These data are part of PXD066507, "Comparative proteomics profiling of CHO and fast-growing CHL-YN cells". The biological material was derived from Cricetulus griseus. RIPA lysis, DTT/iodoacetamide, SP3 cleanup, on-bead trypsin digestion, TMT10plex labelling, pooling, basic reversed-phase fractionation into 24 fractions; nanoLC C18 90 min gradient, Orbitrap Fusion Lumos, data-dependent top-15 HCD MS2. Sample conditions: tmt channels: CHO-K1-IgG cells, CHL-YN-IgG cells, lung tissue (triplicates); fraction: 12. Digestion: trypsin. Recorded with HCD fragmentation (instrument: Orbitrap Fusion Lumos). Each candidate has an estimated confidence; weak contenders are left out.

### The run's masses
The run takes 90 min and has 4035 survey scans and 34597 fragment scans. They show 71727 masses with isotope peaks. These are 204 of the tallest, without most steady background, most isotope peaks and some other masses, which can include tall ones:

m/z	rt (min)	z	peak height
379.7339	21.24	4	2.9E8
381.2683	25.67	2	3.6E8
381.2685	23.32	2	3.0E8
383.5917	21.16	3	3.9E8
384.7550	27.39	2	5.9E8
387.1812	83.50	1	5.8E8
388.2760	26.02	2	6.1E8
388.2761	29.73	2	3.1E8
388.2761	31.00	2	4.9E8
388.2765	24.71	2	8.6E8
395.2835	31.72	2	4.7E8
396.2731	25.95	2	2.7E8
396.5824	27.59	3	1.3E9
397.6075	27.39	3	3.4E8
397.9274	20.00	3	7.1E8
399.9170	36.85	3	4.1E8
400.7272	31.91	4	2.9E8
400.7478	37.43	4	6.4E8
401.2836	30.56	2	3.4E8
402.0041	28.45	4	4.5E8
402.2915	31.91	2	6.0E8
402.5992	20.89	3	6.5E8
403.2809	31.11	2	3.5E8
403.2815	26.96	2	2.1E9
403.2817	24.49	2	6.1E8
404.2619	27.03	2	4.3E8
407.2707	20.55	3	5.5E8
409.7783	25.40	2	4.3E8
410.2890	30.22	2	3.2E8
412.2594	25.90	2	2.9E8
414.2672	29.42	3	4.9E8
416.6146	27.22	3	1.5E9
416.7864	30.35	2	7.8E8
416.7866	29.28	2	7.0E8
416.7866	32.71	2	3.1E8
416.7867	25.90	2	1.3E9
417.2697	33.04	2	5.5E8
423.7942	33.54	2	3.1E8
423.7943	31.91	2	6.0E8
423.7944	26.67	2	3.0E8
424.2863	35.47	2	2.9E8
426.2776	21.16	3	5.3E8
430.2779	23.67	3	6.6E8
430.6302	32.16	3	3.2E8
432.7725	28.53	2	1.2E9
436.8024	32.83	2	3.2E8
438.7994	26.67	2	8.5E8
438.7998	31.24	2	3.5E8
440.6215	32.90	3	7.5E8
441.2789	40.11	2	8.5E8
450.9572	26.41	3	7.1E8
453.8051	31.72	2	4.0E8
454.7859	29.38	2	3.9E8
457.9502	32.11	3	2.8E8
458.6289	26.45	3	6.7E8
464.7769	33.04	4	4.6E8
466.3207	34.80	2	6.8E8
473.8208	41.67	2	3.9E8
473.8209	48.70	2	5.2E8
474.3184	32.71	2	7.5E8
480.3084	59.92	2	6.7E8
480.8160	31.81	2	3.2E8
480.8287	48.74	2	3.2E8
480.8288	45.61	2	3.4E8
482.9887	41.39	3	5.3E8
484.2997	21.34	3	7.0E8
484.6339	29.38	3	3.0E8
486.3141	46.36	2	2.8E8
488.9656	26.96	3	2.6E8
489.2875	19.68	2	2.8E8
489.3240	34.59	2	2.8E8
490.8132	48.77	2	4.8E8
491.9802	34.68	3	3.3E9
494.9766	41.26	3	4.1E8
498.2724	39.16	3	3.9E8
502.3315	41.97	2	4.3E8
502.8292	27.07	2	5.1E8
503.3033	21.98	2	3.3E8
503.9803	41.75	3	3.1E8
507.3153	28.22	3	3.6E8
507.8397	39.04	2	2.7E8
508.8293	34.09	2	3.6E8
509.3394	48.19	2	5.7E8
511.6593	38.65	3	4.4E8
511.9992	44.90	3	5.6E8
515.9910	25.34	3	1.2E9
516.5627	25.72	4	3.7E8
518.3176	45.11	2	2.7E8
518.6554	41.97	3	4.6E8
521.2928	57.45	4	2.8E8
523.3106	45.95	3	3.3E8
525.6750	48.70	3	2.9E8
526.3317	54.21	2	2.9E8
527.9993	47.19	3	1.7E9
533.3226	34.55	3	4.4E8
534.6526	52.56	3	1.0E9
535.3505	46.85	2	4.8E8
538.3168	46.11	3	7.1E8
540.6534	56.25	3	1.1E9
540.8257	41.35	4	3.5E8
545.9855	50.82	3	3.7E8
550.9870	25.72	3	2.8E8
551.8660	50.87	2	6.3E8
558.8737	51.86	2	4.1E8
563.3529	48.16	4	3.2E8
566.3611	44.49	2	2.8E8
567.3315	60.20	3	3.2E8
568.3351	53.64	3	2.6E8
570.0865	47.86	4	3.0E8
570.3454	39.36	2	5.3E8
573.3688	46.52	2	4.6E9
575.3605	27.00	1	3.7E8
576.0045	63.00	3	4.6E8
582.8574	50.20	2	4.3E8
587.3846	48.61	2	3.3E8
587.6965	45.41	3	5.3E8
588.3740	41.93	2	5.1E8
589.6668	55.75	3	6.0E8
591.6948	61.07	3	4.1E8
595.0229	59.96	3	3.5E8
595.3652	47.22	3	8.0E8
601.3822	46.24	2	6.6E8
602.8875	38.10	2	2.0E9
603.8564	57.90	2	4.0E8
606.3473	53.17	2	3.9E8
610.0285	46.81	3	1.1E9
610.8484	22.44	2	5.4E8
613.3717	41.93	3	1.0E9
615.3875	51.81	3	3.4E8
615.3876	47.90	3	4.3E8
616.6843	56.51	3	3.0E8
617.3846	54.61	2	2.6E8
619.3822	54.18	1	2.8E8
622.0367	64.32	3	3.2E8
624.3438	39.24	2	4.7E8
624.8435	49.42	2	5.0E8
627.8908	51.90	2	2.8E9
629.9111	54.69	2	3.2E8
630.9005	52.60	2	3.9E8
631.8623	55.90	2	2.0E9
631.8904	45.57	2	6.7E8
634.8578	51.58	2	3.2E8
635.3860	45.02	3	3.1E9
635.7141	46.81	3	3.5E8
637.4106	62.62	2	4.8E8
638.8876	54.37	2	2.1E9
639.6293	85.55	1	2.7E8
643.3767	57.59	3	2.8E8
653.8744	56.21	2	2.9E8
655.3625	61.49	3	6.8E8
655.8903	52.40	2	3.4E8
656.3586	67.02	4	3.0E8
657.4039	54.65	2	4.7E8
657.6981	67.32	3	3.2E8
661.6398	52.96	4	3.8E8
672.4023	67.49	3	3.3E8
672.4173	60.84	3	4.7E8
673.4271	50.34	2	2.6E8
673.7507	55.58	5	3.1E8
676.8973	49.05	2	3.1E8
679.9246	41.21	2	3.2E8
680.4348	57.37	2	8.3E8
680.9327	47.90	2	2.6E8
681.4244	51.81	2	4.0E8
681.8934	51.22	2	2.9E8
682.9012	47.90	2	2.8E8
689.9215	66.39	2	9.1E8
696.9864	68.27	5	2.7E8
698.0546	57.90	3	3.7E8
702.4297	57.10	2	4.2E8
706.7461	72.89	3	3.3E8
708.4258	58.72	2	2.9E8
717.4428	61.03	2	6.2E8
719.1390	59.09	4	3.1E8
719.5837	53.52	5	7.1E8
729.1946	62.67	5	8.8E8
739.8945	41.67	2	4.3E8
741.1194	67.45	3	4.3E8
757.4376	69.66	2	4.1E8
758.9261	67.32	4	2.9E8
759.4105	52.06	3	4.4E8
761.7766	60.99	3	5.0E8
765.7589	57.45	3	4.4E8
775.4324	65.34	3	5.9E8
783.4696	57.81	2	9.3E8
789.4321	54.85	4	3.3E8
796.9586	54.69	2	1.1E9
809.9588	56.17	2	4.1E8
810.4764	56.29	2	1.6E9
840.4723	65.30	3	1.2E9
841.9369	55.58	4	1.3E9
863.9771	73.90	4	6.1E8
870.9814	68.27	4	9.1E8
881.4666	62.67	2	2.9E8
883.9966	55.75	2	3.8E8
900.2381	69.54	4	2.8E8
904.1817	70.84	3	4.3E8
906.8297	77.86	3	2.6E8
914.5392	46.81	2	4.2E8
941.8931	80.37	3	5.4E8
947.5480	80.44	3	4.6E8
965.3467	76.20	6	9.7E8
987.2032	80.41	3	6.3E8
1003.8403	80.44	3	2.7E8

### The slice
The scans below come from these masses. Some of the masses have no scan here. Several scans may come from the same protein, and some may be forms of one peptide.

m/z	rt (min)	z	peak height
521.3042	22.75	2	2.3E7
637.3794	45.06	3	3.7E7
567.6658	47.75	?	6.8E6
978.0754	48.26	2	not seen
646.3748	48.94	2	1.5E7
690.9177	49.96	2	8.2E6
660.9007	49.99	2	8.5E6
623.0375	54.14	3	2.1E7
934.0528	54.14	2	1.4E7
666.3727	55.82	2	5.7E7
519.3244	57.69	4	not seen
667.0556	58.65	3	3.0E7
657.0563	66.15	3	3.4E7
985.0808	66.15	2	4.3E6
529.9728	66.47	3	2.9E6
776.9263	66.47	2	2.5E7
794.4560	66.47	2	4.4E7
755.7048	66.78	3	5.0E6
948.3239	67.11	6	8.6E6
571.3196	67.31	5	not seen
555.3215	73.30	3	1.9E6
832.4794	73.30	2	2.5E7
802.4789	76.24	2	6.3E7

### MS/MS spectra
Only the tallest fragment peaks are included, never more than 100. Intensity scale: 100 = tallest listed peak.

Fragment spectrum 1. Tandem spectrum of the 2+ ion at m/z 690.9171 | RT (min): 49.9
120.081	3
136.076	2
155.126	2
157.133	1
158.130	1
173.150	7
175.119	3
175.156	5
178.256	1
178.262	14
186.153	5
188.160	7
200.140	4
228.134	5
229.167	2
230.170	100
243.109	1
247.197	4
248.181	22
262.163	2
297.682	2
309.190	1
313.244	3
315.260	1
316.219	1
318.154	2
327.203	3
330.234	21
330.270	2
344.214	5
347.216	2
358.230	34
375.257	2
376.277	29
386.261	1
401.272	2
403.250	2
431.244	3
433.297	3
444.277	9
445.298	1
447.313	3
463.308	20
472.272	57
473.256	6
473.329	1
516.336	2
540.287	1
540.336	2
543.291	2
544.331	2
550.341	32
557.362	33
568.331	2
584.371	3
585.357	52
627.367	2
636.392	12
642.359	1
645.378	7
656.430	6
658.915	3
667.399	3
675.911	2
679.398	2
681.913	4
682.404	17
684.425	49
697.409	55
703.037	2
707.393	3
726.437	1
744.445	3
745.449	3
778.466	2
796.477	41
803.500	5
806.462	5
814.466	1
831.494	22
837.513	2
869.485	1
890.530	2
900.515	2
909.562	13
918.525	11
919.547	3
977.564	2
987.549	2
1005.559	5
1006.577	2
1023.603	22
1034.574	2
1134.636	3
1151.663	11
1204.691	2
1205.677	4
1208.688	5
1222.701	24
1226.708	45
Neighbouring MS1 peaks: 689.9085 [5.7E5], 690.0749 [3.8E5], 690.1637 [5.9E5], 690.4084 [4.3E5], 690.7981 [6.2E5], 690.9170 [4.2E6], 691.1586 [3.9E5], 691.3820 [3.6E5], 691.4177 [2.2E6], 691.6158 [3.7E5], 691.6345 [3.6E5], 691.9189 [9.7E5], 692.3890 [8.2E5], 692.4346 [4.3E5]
Best hit: [TMT6plex]-QNIVFSSK[TMT6plex]
Posterior probability: 99%
From: Leucine-rich PPR motif-containing protein, mitochondrial (Lrpprc, G3GV47)
Marked peaks: 376.277 y1, 463.308 y2, 550.341 y3, 697.409 y4, 796.477 y5, 909.562 y6, 1023.603 y7, 358.230 b1, 472.272 b2, 585.357 b3, 684.425 b4, 831.494 b5, 918.525 b6, 1005.559 b7, 445.298 y2-H2O, 679.398 y4-H2O, 778.466 y5-H2O, 1006.577 y7-NH3, 568.331 b3-NH3, 667.399 b4-NH3, 814.466 b5-NH3, 900.515 b6-H2O, 987.549 b7-H2O, 330.234 a1, 444.277 a2, 557.362 a3, 656.430 a4, 803.500 a5, 890.530 a6, 977.564 a7, 681.913 parent-H2O++, 682.404 parent-NH3++, 200.140 internal NI-CO, 228.134 internal NI, 327.203 internal NIV, 120.081 imm(F), 230.170 cleaved tag
Probable co-eluting peptide: [TMT6plex]-NSITVPYK[TMT6plex] (2+, m/z 690.42): 431.244 b2, 544.331 b3, 636.392 y3, 645.378 b4, 744.445 b5

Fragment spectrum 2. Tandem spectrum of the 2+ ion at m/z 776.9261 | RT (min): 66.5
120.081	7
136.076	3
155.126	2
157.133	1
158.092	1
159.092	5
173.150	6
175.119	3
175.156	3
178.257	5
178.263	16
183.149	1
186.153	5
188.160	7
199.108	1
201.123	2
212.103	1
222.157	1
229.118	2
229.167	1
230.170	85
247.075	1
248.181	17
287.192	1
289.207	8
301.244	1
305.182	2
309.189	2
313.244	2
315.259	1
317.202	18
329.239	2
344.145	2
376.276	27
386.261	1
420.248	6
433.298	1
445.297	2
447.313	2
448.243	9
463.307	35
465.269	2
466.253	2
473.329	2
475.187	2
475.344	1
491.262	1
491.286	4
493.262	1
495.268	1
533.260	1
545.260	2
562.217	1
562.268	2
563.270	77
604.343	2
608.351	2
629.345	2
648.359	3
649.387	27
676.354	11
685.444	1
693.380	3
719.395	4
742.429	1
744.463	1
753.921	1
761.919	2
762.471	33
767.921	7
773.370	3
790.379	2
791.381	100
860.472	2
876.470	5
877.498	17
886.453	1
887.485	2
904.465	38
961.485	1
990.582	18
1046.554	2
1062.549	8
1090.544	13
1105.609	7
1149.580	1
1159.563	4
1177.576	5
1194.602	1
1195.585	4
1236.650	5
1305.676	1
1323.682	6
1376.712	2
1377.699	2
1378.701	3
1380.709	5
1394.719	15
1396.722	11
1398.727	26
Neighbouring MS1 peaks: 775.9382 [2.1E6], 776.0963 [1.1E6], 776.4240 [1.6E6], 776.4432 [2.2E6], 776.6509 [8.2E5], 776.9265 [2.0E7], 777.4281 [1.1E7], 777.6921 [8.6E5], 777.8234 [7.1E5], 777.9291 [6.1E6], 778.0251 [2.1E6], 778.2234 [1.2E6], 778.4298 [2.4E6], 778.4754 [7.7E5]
Best hit: [TMT6plex]-SMDIDLWSK[TMT6plex]
Posterior probability: 99%
From: Leucine-rich PPR motif-containing protein, mitochondrial (Lrpprc, G3GV47)
Marked peaks: 376.276 y1, 463.307 y2, 649.387 y3, 762.471 y4, 877.498 y5, 990.582 y6, 1105.609 y7, 1236.650 y8, 317.202 b1, 448.243 b2, 563.270 b3, 676.354 b4, 791.381 b5, 904.465 b6, 1090.544 b7, 1177.576 b8, 445.297 y2-H2O, 744.463 y4-H2O, 860.472 y5-NH3, 545.260 b3-H2O, 773.370 b5-H2O, 886.453 b6-H2O, 1159.563 b8-H2O, 289.207 a1, 420.248 a2, 648.359 a4, 876.470 a6, 1062.549 a7, 1149.580 a8, 767.921 parent-H2O++, 201.123 internal DI-CO, 229.118 internal DI, 247.075 internal MD, 344.145 internal DID, 475.187 internal MDID, 159.092 imm(W), 230.170 cleaved tag

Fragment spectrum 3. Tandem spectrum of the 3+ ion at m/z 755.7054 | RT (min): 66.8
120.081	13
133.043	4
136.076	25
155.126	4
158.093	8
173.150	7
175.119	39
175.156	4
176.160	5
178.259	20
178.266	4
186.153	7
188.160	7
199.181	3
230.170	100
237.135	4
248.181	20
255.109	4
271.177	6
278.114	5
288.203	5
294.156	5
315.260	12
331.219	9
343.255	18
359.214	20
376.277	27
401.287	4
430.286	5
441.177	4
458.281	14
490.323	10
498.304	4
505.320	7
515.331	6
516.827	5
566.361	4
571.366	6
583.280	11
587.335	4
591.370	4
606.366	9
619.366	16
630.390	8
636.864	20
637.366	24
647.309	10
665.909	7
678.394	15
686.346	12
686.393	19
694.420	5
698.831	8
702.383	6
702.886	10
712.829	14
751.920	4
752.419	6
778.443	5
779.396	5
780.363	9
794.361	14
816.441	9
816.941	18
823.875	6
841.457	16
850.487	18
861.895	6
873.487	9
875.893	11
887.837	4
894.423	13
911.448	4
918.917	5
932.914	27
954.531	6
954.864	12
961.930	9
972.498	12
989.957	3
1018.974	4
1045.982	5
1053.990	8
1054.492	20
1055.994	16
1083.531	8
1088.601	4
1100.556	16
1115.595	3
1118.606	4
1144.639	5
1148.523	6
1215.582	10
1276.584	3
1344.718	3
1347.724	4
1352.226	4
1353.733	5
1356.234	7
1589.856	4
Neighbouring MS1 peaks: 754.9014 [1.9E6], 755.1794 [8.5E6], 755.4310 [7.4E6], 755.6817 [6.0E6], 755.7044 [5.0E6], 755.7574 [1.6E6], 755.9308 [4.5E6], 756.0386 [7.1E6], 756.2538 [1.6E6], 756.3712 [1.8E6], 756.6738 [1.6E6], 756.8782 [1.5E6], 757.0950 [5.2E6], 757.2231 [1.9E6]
Best hit: [TMT6plex]-LFEC[Carbamidomethyl]DRDQMYYNLLR
Posterior probability: 99%
From: Leucine-rich PPR motif-containing protein, mitochondrial (Lrpprc, G3GV47)
Marked peaks: 175.119 y1, 288.203 y2, 401.287 y3, 515.331 y4, 678.394 y5, 841.457 y6, 972.498 y7, 1100.556 y8, 1215.582 y9, 686.346 y10++, 823.875 y12++, 961.930 y14++, 343.255 b1, 490.323 b2, 619.366 b3, 779.396 b4, 894.423 b5, 583.280 b7++, 647.309 b8++, 712.829 b9++, 794.361 b10++, 875.893 b11++, 932.914 b12++, 158.093 y1-NH3, 271.177 y2-NH3, 498.304 y4-NH3, 1083.531 y8-NH3, 1148.523 b7-NH3, 1276.584 b8-NH3, 315.260 a1, 591.370 a3, 441.177 internal YYN, 120.081 imm(F), 133.043 imm(C(cam)), 136.076 imm(Y), 230.170 cleaved tag

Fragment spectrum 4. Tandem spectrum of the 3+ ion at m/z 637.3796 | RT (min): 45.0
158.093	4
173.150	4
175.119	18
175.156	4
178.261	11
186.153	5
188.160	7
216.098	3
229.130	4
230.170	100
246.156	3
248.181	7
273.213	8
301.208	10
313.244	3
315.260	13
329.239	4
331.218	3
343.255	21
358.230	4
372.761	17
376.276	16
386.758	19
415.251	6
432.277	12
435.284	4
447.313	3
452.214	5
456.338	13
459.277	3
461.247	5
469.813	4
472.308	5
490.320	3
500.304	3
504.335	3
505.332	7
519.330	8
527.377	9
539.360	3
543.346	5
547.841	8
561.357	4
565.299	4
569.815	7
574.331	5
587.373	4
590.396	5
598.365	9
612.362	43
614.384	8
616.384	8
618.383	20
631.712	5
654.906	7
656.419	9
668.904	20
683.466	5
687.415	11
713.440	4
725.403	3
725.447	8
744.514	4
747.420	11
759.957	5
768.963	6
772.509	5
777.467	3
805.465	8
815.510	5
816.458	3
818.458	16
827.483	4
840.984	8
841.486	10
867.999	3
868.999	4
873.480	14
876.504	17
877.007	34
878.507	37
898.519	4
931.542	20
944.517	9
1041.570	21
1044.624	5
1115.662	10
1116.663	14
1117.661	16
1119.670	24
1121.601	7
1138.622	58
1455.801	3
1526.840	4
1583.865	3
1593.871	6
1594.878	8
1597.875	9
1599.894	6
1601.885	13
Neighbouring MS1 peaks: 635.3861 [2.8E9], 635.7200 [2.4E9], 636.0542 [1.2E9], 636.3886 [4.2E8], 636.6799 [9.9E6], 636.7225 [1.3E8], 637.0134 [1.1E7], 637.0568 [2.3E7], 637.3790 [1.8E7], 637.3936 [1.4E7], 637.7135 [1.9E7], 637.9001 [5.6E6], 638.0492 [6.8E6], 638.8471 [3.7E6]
Best hit: [TMT6plex]-AGGK[TMT6plex]PPAGELLSQAR
Posterior probability: 99%
From: Leucine-rich PPR motif-containing protein, mitochondrial (Lrpprc, G3GV47)
Marked peaks: 175.119 y1, 246.156 y2, 461.247 y4, 574.331 y5, 687.415 y6, 816.458 y7, 873.480 y8, 944.517 y9, 1041.570 y10, 1138.622 y11, 569.815 y11++, 805.465 y14++, 301.208 b1, 358.230 b2, 415.251 b3, 772.509 b4, 386.758 b4++, 435.284 b5++, 519.330 b7++, 547.841 b8++, 612.362 b9++, 668.904 b10++, 725.447 b11++, 768.963 b12++, 158.093 y1-NH3, 229.130 y2-NH3, 1121.601 y11-NH3, 759.957 b12-H2O++, 273.213 a1, 744.514 a4, 452.214 internal PPAGE, 472.308 internal GGK[TMT6plex], 565.299 internal PPAGEL, 230.170 cleaved tag

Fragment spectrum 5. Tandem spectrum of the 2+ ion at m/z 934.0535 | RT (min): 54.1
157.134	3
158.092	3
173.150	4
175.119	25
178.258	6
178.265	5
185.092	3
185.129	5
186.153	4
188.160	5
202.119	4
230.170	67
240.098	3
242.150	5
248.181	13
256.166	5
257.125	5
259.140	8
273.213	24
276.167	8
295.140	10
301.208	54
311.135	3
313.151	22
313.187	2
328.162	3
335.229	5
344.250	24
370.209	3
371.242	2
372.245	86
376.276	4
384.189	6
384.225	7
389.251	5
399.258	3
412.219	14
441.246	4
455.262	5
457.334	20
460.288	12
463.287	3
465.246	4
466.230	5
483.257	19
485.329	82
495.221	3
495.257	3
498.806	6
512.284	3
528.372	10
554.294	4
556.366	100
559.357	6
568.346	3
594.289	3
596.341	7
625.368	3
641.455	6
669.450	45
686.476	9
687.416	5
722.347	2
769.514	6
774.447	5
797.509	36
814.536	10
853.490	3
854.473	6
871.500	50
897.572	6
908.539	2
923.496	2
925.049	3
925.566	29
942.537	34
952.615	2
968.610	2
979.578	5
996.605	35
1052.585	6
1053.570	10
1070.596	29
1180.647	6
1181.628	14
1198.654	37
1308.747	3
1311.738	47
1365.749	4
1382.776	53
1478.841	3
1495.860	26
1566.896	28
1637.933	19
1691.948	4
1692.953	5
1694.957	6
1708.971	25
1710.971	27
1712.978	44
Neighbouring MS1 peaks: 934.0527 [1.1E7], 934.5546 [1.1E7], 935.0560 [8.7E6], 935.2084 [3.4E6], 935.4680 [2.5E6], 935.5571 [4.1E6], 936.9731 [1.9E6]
Best hit: [TMT6plex]-AALALQQAPSQVAITR
Posterior probability: 99%
From: Leucine-rich PPR motif-containing protein, mitochondrial (Lrpprc, G3GV47)
Marked peaks: 175.119 y1, 276.167 y2, 389.251 y3, 460.288 y4, 559.357 y5, 687.416 y6, 774.447 y7, 871.500 y8, 942.537 y9, 1070.596 y10, 1198.654 y11, 1311.738 y12, 1382.776 y13, 1495.860 y14, 1566.896 y15, 301.208 b1, 372.245 b2, 485.329 b3, 556.366 b4, 669.450 b5, 797.509 b6, 925.566 b7, 996.605 b8, 1308.747 b11, 1478.841 b13, 158.092 y1-NH3, 259.140 y2-NH3, 371.242 y3-H2O, 853.490 y8-H2O, 854.473 y8-NH3, 1052.585 y10-H2O, 1053.570 y10-NH3, 1180.647 y11-H2O, 1181.628 y11-NH3, 1365.749 y13-NH3, 908.539 b7-NH3, 979.578 b8-NH3, 273.213 a1, 344.250 a2, 457.334 a3, 528.372 a4, 641.455 a5, 769.514 a6, 897.572 a7, 968.610 a8, 925.049 parent-H2O++, 157.134 internal AL-CO, 185.092 internal PS, 185.129 internal AL, 242.150 internal LQ, 256.166 internal ALA, 257.125 internal QQ, 295.140 internal PSQ-H2O, 313.151 internal PSQ, 313.187 internal ALQ, 328.162 internal QQA, 370.209 internal LQQ, 384.189 internal QAPS, 412.219 internal PSQV, 441.246 internal ALQQ, 483.257 internal PSQVA, 596.341 internal PSQVAI, 230.170 cleaved tag

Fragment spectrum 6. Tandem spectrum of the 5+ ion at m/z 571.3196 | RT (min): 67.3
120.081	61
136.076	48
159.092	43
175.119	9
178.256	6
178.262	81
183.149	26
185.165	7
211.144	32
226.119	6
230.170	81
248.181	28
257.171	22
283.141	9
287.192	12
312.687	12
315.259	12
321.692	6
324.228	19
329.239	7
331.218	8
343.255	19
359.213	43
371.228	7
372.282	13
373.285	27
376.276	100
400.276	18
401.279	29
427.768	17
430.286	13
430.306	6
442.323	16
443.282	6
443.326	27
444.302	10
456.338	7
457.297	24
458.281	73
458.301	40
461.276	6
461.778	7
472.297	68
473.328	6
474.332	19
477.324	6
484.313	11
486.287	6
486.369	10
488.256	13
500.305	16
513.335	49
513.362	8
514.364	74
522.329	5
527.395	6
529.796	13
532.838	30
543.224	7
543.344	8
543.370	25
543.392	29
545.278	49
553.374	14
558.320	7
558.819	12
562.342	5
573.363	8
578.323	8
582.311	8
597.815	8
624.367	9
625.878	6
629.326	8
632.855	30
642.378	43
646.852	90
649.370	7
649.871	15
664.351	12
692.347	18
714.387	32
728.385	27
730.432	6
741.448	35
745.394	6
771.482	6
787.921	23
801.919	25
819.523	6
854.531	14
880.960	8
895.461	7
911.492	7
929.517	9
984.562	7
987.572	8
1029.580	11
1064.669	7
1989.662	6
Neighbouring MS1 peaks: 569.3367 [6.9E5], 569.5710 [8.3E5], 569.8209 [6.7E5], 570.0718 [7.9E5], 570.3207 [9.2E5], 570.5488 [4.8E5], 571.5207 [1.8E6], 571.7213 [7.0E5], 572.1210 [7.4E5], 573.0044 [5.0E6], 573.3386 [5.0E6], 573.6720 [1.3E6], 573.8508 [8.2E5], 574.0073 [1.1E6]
Best hit: [TMT6plex]-EEGFPIRPHYFWPLLVEHK[TMT6plex]
Posterior probability: 99%
From: Leucine-rich PPR motif-containing protein, mitochondrial (Lrpprc, G3GV47)
Marked peaks: 376.276 y1, 513.335 y2, 257.171 y2++, 642.378 y3, 321.692 y3++, 741.448 y4, 371.228 y4++, 854.531 y5, 427.768 y5++, 484.313 y6++, 1064.669 y7, 532.838 y7++, 625.878 y8++, 359.213 b1, 488.256 b2, 545.278 b3, 692.347 b4, 529.796 b7++, 578.323 b8++, 646.852 b9++, 728.385 b10++, 801.919 b11++, 629.326 b13+++, 624.367 y3-H2O, 312.687 y3-H2O++, 331.218 a1, 664.351 a4, 324.228 internal PLL, 120.081 imm(F), 136.076 imm(Y), 159.092 imm(W), 230.170 cleaved tag

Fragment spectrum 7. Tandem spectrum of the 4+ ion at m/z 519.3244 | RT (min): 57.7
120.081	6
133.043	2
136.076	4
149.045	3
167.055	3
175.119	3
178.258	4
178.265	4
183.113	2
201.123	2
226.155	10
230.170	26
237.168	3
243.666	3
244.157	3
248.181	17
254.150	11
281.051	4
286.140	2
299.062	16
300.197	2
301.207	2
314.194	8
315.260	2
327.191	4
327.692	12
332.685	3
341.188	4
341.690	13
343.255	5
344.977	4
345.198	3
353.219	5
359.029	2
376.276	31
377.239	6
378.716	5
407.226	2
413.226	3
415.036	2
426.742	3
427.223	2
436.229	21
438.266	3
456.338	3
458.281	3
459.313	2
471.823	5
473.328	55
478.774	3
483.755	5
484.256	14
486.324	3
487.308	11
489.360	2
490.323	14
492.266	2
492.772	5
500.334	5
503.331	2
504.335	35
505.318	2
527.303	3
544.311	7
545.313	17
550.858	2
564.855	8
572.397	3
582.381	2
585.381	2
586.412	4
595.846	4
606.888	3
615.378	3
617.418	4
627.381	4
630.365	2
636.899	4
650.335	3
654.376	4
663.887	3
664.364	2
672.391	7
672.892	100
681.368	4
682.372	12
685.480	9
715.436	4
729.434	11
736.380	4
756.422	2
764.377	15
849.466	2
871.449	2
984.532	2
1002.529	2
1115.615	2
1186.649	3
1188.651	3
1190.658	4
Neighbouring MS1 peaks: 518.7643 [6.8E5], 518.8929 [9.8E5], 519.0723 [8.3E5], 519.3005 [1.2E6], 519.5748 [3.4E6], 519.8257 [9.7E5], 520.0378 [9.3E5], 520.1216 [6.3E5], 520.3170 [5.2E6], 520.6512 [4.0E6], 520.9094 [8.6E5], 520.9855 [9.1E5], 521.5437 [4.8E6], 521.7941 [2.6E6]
Best hit: [TMT6plex]-LIEK[TMT6plex]GETDLIQK[TMT6plex]
Posterior probability: 99%
From: Leucine-rich PPR motif-containing protein, mitochondrial (Lrpprc, G3GV47)
Marked peaks: 376.276 y1, 504.335 y2, 617.418 y3, 343.255 b1, 456.338 b2, 585.381 b3, 471.823 b4++, 500.334 b5++, 564.855 b6++, 615.378 b7++, 672.892 b8++, 729.434 b9++, 486.324 y2-H2O, 487.308 y2-NH3, 244.157 y2-NH3++, 1115.615 y8-NH3, 663.887 b8-H2O++, 315.260 a1, 230.170 cleaved tag

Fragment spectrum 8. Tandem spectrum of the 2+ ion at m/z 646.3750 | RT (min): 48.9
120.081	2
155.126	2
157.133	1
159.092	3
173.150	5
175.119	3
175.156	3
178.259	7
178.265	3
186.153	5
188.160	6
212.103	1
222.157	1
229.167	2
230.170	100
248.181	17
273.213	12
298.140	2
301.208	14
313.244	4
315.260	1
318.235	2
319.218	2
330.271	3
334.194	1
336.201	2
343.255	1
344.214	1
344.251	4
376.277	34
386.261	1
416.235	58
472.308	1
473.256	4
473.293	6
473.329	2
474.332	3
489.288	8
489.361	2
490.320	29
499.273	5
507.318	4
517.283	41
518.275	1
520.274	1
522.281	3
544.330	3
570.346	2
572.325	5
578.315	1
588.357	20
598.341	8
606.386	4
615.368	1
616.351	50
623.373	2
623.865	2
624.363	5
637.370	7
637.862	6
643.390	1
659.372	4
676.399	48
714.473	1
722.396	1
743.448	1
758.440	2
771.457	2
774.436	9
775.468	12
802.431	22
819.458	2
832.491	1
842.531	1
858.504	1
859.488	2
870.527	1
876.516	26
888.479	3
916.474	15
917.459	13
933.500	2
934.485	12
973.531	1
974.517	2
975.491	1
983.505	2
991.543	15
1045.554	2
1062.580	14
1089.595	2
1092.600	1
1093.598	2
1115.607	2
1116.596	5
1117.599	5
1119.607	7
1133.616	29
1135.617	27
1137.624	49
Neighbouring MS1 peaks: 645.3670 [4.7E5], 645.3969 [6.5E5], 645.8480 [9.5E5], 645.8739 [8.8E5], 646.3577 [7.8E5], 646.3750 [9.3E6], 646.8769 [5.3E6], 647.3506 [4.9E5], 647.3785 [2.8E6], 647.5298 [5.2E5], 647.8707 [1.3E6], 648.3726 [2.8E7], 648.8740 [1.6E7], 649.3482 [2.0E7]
Best hit: [TMT6plex]-ADTVWNK[TMT6plex]
Posterior probability: 99%
From: Leucine-rich PPR motif-containing protein, mitochondrial (Lrpprc, G3GV47)
Marked peaks: 376.277 y1, 490.320 y2, 676.399 y3, 775.468 y4, 876.516 y5, 991.543 y6, 301.208 b1, 416.235 b2, 517.283 b3, 616.351 b4, 802.431 b5, 916.474 b6, 472.308 y2-H2O, 473.293 y2-NH3, 659.372 y3-NH3, 758.440 y4-NH3, 858.504 y5-H2O, 859.488 y5-NH3, 973.531 y6-H2O, 974.517 y6-NH3, 499.273 b3-H2O, 598.341 b4-H2O, 273.213 a1, 489.288 a3, 588.357 a4, 774.436 a5, 888.479 a6, 637.370 parent-H2O++, 637.862 parent-NH3++, 159.092 imm(W), 230.170 cleaved tag

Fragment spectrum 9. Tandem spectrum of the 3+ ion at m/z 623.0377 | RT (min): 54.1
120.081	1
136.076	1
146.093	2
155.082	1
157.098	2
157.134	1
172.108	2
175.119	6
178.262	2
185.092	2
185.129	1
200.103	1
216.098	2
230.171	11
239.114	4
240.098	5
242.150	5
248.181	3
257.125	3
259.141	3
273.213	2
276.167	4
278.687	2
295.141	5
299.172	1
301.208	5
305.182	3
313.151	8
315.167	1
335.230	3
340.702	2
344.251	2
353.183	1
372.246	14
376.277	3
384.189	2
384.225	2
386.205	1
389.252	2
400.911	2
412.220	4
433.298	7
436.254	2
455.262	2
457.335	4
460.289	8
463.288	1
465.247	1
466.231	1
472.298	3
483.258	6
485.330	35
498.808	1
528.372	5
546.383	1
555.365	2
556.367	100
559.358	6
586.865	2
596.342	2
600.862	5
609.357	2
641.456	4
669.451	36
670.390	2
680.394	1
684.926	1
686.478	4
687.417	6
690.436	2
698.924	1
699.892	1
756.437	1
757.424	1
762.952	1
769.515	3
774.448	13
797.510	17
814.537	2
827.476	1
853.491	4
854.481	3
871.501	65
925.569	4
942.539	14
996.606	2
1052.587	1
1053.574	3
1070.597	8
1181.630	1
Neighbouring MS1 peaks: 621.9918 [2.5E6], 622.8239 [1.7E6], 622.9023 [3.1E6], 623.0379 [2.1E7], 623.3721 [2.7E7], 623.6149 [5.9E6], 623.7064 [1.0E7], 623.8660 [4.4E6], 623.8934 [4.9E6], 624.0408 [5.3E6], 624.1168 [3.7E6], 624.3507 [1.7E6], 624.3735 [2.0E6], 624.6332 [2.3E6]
The same neutral mass as scan 5, in a different charge state and at about the same time. The peaks in common include scan 5's y3, y4, y5, y6, y7, y8, y9 and y10.
Best hit: [TMT6plex]-AALALQQAPSQVAITR
Posterior probability: 99%
From: Leucine-rich PPR motif-containing protein, mitochondrial (Lrpprc, G3GV47)
Marked peaks: 175.119 y1, 276.167 y2, 389.252 y3, 460.289 y4, 559.358 y5, 687.417 y6, 774.448 y7, 871.501 y8, 436.254 y8++, 942.539 y9, 1070.597 y10, 301.208 b1, 372.246 b2, 485.330 b3, 556.367 b4, 669.451 b5, 797.510 b6, 925.569 b7, 996.606 b8, 259.141 y2-NH3, 670.390 y6-NH3, 756.437 y7-H2O, 757.424 y7-NH3, 853.491 y8-H2O, 854.481 y8-NH3, 1052.587 y10-H2O, 1053.574 y10-NH3, 1181.630 y11-NH3, 273.213 a1, 344.251 a2, 457.335 a3, 528.372 a4, 641.456 a5, 769.515 a6, 157.098 internal PS-CO, 157.134 internal AL-CO, 172.108 internal QA-CO, 185.092 internal PS, 185.129 internal AL, 200.103 internal QA, 216.098 internal SQ, 242.150 internal LQ, 257.125 internal QQ, 295.141 internal PSQ-H2O, 299.172 internal QVA, 313.151 internal PSQ, 315.167 internal SQV, 384.189 internal QAPS, 386.205 internal SQVA, 412.220 internal PSQV, 483.258 internal PSQVA, 596.342 internal PSQVAI, 230.171 cleaved tag

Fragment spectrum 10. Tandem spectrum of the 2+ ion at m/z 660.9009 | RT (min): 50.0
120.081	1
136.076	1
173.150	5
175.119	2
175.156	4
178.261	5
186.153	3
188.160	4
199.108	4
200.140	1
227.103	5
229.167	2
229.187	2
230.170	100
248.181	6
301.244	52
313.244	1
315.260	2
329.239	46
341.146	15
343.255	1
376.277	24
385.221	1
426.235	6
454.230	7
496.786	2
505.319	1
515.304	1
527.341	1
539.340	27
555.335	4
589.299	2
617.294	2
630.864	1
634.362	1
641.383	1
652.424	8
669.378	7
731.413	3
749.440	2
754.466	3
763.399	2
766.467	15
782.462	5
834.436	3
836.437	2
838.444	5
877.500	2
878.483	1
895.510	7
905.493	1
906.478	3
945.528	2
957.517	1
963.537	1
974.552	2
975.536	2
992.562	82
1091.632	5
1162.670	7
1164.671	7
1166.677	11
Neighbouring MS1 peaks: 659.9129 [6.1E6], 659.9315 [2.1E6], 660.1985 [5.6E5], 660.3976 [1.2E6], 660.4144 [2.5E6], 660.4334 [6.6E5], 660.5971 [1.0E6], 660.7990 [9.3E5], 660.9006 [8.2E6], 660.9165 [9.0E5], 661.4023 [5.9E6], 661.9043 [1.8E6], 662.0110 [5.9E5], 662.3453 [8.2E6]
Best hit: [TMT6plex]-VPENIYK[TMT6plex]
Posterior probability: 98%
From: Leucine-rich PPR motif-containing protein, mitochondrial (Lrpprc, G3GV47)
Marked peaks: 376.277 y1, 539.340 y2, 652.424 y3, 766.467 y4, 895.510 y5, 992.562 y6, 496.786 y6++, 329.239 b1, 555.335 b3, 669.378 b4, 782.462 b5, 945.528 b6, 749.440 y4-NH3, 877.500 y5-H2O, 878.483 y5-NH3, 974.552 y6-H2O, 975.536 y6-NH3, 301.244 a1, 527.341 a3, 641.383 a4, 754.466 a5, 199.108 internal PE-CO, 227.103 internal PE, 341.146 internal PEN, 454.230 internal PENI, 617.294 internal PENIY, 136.076 imm(Y), 230.170 cleaved tag

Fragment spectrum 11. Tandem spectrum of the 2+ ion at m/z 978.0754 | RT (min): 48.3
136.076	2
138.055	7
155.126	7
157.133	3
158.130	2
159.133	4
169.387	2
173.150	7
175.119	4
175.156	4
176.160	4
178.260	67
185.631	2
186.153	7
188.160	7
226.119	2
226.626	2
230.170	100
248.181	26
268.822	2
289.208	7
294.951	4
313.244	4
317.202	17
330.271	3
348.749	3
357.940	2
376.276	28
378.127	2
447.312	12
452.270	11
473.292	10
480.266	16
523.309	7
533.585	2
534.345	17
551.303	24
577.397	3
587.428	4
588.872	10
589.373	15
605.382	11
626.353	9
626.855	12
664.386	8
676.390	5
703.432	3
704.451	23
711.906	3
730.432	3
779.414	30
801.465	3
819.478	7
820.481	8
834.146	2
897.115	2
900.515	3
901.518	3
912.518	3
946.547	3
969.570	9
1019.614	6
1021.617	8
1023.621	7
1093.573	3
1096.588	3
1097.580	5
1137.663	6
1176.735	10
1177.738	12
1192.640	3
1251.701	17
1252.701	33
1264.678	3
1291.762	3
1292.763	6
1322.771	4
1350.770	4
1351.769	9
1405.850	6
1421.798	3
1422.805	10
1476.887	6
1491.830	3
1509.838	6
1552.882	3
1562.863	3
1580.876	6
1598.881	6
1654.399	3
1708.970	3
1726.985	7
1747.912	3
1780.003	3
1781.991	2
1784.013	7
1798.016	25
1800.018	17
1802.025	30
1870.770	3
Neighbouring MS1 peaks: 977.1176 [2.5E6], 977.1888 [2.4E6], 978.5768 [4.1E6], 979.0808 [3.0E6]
Best hit: [TMT6plex]-SYALDK[TMT6plex]DVASAK[TMT6plex]
Posterior probability: 99%
From: Leucine-rich PPR motif-containing protein, mitochondrial (Lrpprc, G3GV47)
Marked peaks: 376.276 y1, 447.312 y2, 534.345 y3, 605.382 y4, 704.451 y5, 819.478 y6, 1176.735 y7, 588.872 y7++, 1291.762 y8, 317.202 b1, 480.266 b2, 551.303 b3, 664.386 b4, 779.414 b5, 1251.701 b7, 626.353 b7++, 1350.770 b8, 1421.798 b9, 801.465 y6-H2O, 289.208 a1, 452.270 a2, 523.309 a3, 1322.771 a8, 969.570 parent-NH3++, 136.076 imm(Y), 230.170 cleaved tag, 626.855 b7++ isotope, 1177.738 y7 isotope

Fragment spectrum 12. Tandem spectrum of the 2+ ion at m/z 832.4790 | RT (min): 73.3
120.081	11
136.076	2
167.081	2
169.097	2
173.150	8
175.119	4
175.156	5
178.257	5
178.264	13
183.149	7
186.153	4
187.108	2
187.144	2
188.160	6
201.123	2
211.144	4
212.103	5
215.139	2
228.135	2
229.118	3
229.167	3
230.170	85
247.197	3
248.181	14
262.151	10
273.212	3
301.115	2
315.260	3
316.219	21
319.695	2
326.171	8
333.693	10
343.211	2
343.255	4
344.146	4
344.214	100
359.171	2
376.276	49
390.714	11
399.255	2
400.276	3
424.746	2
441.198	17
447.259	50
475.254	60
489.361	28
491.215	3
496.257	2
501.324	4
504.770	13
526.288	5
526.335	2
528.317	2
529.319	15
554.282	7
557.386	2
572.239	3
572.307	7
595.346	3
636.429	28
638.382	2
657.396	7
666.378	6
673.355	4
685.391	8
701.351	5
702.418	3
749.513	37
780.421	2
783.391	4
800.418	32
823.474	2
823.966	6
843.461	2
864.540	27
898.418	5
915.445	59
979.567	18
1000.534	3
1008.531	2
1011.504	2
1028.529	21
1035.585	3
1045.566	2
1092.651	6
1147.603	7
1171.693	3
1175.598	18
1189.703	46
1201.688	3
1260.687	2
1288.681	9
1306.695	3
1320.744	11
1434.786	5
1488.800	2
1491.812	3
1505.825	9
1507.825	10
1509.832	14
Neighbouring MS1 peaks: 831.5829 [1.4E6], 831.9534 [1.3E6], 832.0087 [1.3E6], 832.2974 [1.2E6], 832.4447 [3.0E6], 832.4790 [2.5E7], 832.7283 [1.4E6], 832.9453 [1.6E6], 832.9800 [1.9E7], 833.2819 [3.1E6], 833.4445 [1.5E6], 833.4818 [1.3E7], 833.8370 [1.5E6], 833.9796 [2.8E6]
Best hit: [TMT6plex]-NMPIDDLFLK[TMT6plex]
Posterior probability: 99%
From: Leucine-rich PPR motif-containing protein, mitochondrial (Lrpprc, G3GV47)
Marked peaks: 376.276 y1, 489.361 y2, 636.429 y3, 749.513 y4, 864.540 y5, 979.567 y6, 1092.651 y7, 1189.703 y8, 1320.744 y9, 344.214 b1, 475.254 b2, 572.307 b3, 685.391 b4, 800.418 b5, 915.445 b6, 1028.529 b7, 1175.598 b8, 1288.681 b9, 1171.693 y8-H2O, 783.391 b5-NH3, 898.418 b6-NH3, 1011.504 b7-NH3, 316.219 a1, 447.259 a2, 657.396 a4, 1000.534 a7, 1147.603 a8, 1260.687 a9, 823.474 parent-H2O++, 823.966 parent-NH3++, 183.149 internal PI-CO, 201.123 internal ID-CO, 211.144 internal PI, 229.118 internal ID, 326.171 internal PID, 344.146 internal IDD, 441.198 internal PIDD, 491.215 internal DDLF, 554.282 internal PIDDL, 701.351 internal PIDDLF, 120.081 imm(F), 230.170 cleaved tag

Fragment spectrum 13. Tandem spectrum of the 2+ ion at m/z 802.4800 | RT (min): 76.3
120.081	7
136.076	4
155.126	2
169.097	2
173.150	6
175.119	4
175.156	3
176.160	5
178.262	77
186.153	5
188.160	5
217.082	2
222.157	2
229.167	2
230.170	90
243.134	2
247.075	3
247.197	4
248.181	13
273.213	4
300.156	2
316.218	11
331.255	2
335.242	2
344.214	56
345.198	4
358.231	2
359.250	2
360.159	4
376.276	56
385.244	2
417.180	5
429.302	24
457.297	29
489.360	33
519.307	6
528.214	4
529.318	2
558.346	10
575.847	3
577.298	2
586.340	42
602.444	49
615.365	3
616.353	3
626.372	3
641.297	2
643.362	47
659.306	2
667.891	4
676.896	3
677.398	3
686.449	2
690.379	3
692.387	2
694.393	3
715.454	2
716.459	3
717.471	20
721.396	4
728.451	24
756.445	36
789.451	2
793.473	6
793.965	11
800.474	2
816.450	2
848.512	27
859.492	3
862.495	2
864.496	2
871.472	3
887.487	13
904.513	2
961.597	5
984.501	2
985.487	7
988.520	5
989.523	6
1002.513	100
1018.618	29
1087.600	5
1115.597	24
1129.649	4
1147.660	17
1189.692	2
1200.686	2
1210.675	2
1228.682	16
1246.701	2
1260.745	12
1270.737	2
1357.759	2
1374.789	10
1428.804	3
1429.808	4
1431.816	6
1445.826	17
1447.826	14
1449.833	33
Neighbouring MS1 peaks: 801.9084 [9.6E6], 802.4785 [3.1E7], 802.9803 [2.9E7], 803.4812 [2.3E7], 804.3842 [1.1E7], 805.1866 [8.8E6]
Best hit: [TMT6plex]-NLEGIMDILK[TMT6plex]
Posterior probability: 99%
From: Leucine-rich PPR motif-containing protein, mitochondrial (Lrpprc, G3GV47)
Marked peaks: 376.276 y1, 489.360 y2, 602.444 y3, 717.471 y4, 848.512 y5, 961.597 y6, 1018.618 y7, 1147.660 y8, 1260.745 y9, 344.214 b1, 457.297 b2, 586.340 b3, 643.362 b4, 756.445 b5, 887.487 b6, 1002.513 b7, 1115.597 b8, 1228.682 b9, 359.250 y1-NH3, 1129.649 y8-H2O, 984.501 b7-H2O, 985.487 b7-NH3, 1210.675 b9-H2O, 316.218 a1, 429.302 a2, 558.346 a3, 615.365 a4, 728.451 a5, 859.492 a6, 1087.600 a8, 1200.686 a9, 793.473 parent-H2O++, 793.965 parent-NH3++, 243.134 internal LE, 247.075 internal MD, 300.156 internal LEG, 360.159 internal IMD, 417.180 internal GIMD, 230.170 cleaved tag

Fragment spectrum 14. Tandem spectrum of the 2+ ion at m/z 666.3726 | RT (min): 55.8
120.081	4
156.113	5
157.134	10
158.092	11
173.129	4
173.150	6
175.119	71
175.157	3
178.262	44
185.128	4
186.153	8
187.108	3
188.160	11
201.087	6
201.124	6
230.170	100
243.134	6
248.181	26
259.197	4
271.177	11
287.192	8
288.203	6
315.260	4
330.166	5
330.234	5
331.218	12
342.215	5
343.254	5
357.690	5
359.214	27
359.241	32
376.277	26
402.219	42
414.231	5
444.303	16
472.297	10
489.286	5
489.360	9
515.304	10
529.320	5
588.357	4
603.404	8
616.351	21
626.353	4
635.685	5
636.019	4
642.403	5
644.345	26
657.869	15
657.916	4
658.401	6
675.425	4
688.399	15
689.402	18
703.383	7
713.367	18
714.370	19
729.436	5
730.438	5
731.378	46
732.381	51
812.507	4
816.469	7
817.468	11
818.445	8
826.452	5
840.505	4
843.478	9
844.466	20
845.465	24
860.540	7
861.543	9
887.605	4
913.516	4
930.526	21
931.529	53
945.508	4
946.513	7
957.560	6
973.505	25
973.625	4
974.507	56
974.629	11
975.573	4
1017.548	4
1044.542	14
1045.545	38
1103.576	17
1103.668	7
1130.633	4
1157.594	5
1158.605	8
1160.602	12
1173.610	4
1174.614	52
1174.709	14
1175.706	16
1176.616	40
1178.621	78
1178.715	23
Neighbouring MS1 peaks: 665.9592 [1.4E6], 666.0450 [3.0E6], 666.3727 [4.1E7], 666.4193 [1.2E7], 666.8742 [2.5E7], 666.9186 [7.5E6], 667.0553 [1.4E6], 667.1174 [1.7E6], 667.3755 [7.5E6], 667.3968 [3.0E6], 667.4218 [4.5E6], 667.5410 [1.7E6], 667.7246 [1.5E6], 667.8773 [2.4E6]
Best hit: [TMT6plex]-GDLESIEAIR
Posterior probability: 99%
From: Leucine-rich PPR motif-containing protein, mitochondrial (Lrpprc, G3GV47)
Marked peaks: 175.119 y1, 288.203 y2, 359.241 y3, 688.399 y6, 930.526 y8, 1045.545 y9, 287.192 b1, 402.219 b2, 515.304 b3, 644.345 b4, 731.378 b5, 844.466 b6, 973.505 b7, 1044.542 b8, 158.092 y1-NH3, 271.177 y2-NH3, 342.215 y3-NH3, 713.367 b5-H2O, 826.452 b6-H2O, 259.197 a1, 616.351 a4, 703.383 a5, 816.469 a6, 945.508 a7, 330.166 internal LES, 230.170 cleaved tag

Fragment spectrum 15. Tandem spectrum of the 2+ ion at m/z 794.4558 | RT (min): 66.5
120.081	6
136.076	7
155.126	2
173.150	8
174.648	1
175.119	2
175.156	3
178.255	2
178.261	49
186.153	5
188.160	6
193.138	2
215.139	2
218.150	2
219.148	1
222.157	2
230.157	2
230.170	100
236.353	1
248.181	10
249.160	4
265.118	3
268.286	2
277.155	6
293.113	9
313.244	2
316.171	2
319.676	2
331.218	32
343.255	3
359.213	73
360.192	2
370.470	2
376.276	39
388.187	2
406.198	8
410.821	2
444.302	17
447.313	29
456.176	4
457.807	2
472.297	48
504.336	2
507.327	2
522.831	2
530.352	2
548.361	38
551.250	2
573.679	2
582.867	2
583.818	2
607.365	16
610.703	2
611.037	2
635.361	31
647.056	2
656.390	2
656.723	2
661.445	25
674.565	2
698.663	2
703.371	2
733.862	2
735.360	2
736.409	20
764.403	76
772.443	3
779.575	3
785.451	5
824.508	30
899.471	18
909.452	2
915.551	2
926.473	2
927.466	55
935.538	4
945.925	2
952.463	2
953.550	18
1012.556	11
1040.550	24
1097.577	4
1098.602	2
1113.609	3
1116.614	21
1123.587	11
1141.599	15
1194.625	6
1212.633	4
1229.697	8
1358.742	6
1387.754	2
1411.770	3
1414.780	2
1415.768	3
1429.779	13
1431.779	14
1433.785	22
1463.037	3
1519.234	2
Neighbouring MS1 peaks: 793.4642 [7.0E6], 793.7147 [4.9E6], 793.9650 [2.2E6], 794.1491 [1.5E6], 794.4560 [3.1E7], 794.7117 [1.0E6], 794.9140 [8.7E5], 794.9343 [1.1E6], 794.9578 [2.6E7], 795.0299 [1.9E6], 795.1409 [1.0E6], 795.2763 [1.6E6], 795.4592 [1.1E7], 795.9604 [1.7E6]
Best hit: [TMT6plex]-ELYEYLTAK[TMT6plex]
Posterior probability: 99%
From: Leucine-rich PPR motif-containing protein, mitochondrial (Lrpprc, G3GV47)
Marked peaks: 376.276 y1, 447.313 y2, 548.361 y3, 661.445 y4, 824.508 y5, 953.550 y6, 1116.614 y7, 1229.697 y8, 359.213 b1, 472.297 b2, 635.361 b3, 764.403 b4, 927.466 b5, 1040.550 b6, 1141.599 b7, 1212.633 b8, 530.352 y3-H2O, 935.538 y6-H2O, 1098.602 y7-H2O, 909.452 b5-H2O, 1123.587 b7-H2O, 1194.625 b8-H2O, 331.218 a1, 444.302 a2, 607.365 a3, 736.409 a4, 899.471 a5, 1012.556 a6, 1113.609 a7, 785.451 parent-H2O++, 215.139 internal LT, 249.160 internal LY-CO, 265.118 internal YE-CO, 277.155 internal LY, 293.113 internal YE, 388.187 internal LYE-H2O, 406.198 internal LYE, 456.176 internal YEY, 136.076 imm(Y), 230.170 cleaved tag

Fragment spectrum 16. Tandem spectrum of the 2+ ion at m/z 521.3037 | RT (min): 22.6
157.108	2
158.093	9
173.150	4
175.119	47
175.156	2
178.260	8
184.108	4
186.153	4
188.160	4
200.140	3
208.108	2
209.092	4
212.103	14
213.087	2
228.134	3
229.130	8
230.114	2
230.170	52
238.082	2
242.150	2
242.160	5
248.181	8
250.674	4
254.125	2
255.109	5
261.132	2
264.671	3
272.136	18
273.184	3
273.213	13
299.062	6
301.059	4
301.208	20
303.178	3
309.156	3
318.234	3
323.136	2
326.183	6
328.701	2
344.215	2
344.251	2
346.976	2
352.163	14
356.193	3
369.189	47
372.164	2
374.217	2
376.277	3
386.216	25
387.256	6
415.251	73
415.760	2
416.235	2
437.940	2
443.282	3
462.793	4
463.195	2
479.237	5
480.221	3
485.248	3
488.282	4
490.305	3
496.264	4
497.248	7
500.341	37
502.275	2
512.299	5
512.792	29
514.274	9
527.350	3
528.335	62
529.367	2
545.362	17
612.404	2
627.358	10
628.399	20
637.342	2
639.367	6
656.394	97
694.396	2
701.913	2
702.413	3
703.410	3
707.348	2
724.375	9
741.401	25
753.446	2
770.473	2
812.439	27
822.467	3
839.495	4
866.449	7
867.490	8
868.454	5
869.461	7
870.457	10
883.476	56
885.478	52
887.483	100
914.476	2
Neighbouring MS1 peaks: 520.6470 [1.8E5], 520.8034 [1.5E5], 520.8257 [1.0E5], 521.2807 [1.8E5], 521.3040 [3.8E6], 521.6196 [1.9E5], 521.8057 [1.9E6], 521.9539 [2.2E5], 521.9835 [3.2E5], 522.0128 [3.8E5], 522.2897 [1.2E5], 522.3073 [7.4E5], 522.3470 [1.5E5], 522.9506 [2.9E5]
Best hit: [TMT6plex]-ANIQPNR
Posterior probability: 99%
From: Leucine-rich PPR motif-containing protein, mitochondrial (Lrpprc, G3GV47)
Marked peaks: 175.119 y1, 386.216 y3, 514.274 y4, 627.358 y5, 741.401 y6, 301.208 b1, 415.251 b2, 528.335 b3, 656.394 b4, 753.446 b5, 867.490 b6, 157.108 y1-H2O, 158.093 y1-NH3, 272.136 y2-NH3, 369.189 y3-NH3, 496.264 y4-H2O, 497.248 y4-NH3, 724.375 y6-NH3, 639.367 b4-NH3, 273.213 a1, 387.256 a2, 500.341 a3, 628.399 a4, 839.495 a6, 512.299 parent-H2O++, 512.792 parent-NH3++, 184.108 internal PN-CO, 200.140 internal NI-CO, 212.103 internal PN, 228.134 internal NI, 242.150 internal IQ, 356.193 internal NIQ, 230.170 cleaved tag

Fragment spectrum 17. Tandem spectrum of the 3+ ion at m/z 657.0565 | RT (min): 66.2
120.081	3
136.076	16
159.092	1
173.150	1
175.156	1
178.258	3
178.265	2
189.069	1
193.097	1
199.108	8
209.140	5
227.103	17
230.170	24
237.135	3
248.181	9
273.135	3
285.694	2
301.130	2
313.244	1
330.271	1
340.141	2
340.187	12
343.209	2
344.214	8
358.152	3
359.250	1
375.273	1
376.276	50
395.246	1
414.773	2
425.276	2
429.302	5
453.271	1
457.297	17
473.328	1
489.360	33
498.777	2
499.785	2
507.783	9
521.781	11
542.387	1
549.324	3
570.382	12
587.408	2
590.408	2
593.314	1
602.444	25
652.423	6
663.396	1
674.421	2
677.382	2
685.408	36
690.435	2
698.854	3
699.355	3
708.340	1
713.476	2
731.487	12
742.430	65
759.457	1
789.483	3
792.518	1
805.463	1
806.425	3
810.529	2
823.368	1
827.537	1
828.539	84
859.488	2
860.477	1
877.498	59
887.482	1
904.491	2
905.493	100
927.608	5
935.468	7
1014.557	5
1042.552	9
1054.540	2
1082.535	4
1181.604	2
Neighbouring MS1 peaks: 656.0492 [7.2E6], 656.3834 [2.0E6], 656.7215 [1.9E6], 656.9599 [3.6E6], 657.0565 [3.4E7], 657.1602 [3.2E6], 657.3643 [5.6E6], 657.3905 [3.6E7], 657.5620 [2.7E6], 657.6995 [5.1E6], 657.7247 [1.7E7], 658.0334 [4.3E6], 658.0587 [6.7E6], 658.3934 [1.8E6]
Best hit: [TMT6plex]-NLLDGYHVPELIK[TMT6plex]
Posterior probability: 99%
From: Leucine-rich PPR motif-containing protein, mitochondrial (Lrpprc, G3GV47)
Marked peaks: 376.276 y1, 489.360 y2, 602.444 y3, 731.487 y4, 828.539 y5, 414.773 y5++, 927.608 y6, 344.214 b1, 457.297 b2, 570.382 b3, 685.408 b4, 742.430 b5, 905.493 b6, 1042.552 b7, 521.781 b7++, 359.250 y1-NH3, 713.476 y4-H2O, 810.529 y5-H2O, 887.482 b6-H2O, 429.302 a2, 542.387 a3, 877.498 a6, 1014.557 a7, 199.108 internal PE-CO, 209.140 internal HV-CO, 227.103 internal PE, 237.135 internal HV, 273.135 internal YH-CO, 301.130 internal YH, 340.187 internal PEL, 358.152 internal GYH, 453.271 internal PELI, 136.076 imm(Y), 230.170 cleaved tag

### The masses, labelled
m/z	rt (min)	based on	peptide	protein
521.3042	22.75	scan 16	[TMT6plex]-ANIQPNR	Lrpprc
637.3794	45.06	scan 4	[TMT6plex]-AGGK[TMT6plex]PPAGELLSQAR	Lrpprc
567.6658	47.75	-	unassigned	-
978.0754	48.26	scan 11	[TMT6plex]-SYALDK[TMT6plex]DVASAK[TMT6plex]	Lrpprc
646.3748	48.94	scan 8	[TMT6plex]-ADTVWNK[TMT6plex]	Lrpprc
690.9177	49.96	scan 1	[TMT6plex]-QNIVFSSK[TMT6plex]	Lrpprc
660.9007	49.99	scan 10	[TMT6plex]-VPENIYK[TMT6plex]	Lrpprc
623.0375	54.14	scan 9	[TMT6plex]-AALALQQAPSQVAITR	Lrpprc
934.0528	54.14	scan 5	[TMT6plex]-AALALQQAPSQVAITR	Lrpprc
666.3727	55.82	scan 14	[TMT6plex]-GDLESIEAIR	Lrpprc
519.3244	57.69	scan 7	[TMT6plex]-LIEK[TMT6plex]GETDLIQK[TMT6plex]	Lrpprc
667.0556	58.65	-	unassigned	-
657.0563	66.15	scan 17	[TMT6plex]-NLLDGYHVPELIK[TMT6plex]	Lrpprc
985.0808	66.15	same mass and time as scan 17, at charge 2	[TMT6plex]-NLLDGYHVPELIK[TMT6plex]	Lrpprc
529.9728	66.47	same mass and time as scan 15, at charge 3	[TMT6plex]-ELYEYLTAK[TMT6plex]	Lrpprc
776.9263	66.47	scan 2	[TMT6plex]-SMDIDLWSK[TMT6plex]	Lrpprc
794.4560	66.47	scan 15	[TMT6plex]-ELYEYLTAK[TMT6plex]	Lrpprc
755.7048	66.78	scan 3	[TMT6plex]-LFEC[Carbamidomethyl]DRDQMYYNLLR	Lrpprc
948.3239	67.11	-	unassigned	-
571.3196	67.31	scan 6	[TMT6plex]-EEGFPIRPHYFWPLLVEHK[TMT6plex]	Lrpprc
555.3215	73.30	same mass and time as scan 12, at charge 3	[TMT6plex]-NMPIDDLFLK[TMT6plex]	Lrpprc
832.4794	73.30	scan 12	[TMT6plex]-NMPIDDLFLK[TMT6plex]	Lrpprc
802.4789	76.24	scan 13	[TMT6plex]-NLEGIMDILK[TMT6plex]	Lrpprc

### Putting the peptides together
- Scans 1, 2, 3, 4, 5, 6, 7, 8, 9, 10, 11, 12, 13, 14, 15, 16 and 17: 16 peptides of Leucine-rich PPR motif-containing protein, mitochondrial (Lrpprc, G3GV47). These scans cover residues 43-57, 190-196, 431-449, 453-462, 550-558, 617-623, 627-639, 864-875, 948-962, 973-979, 1060-1067, 1128-1143, 1152-1161 and 1325-1355 of its 1392 residues.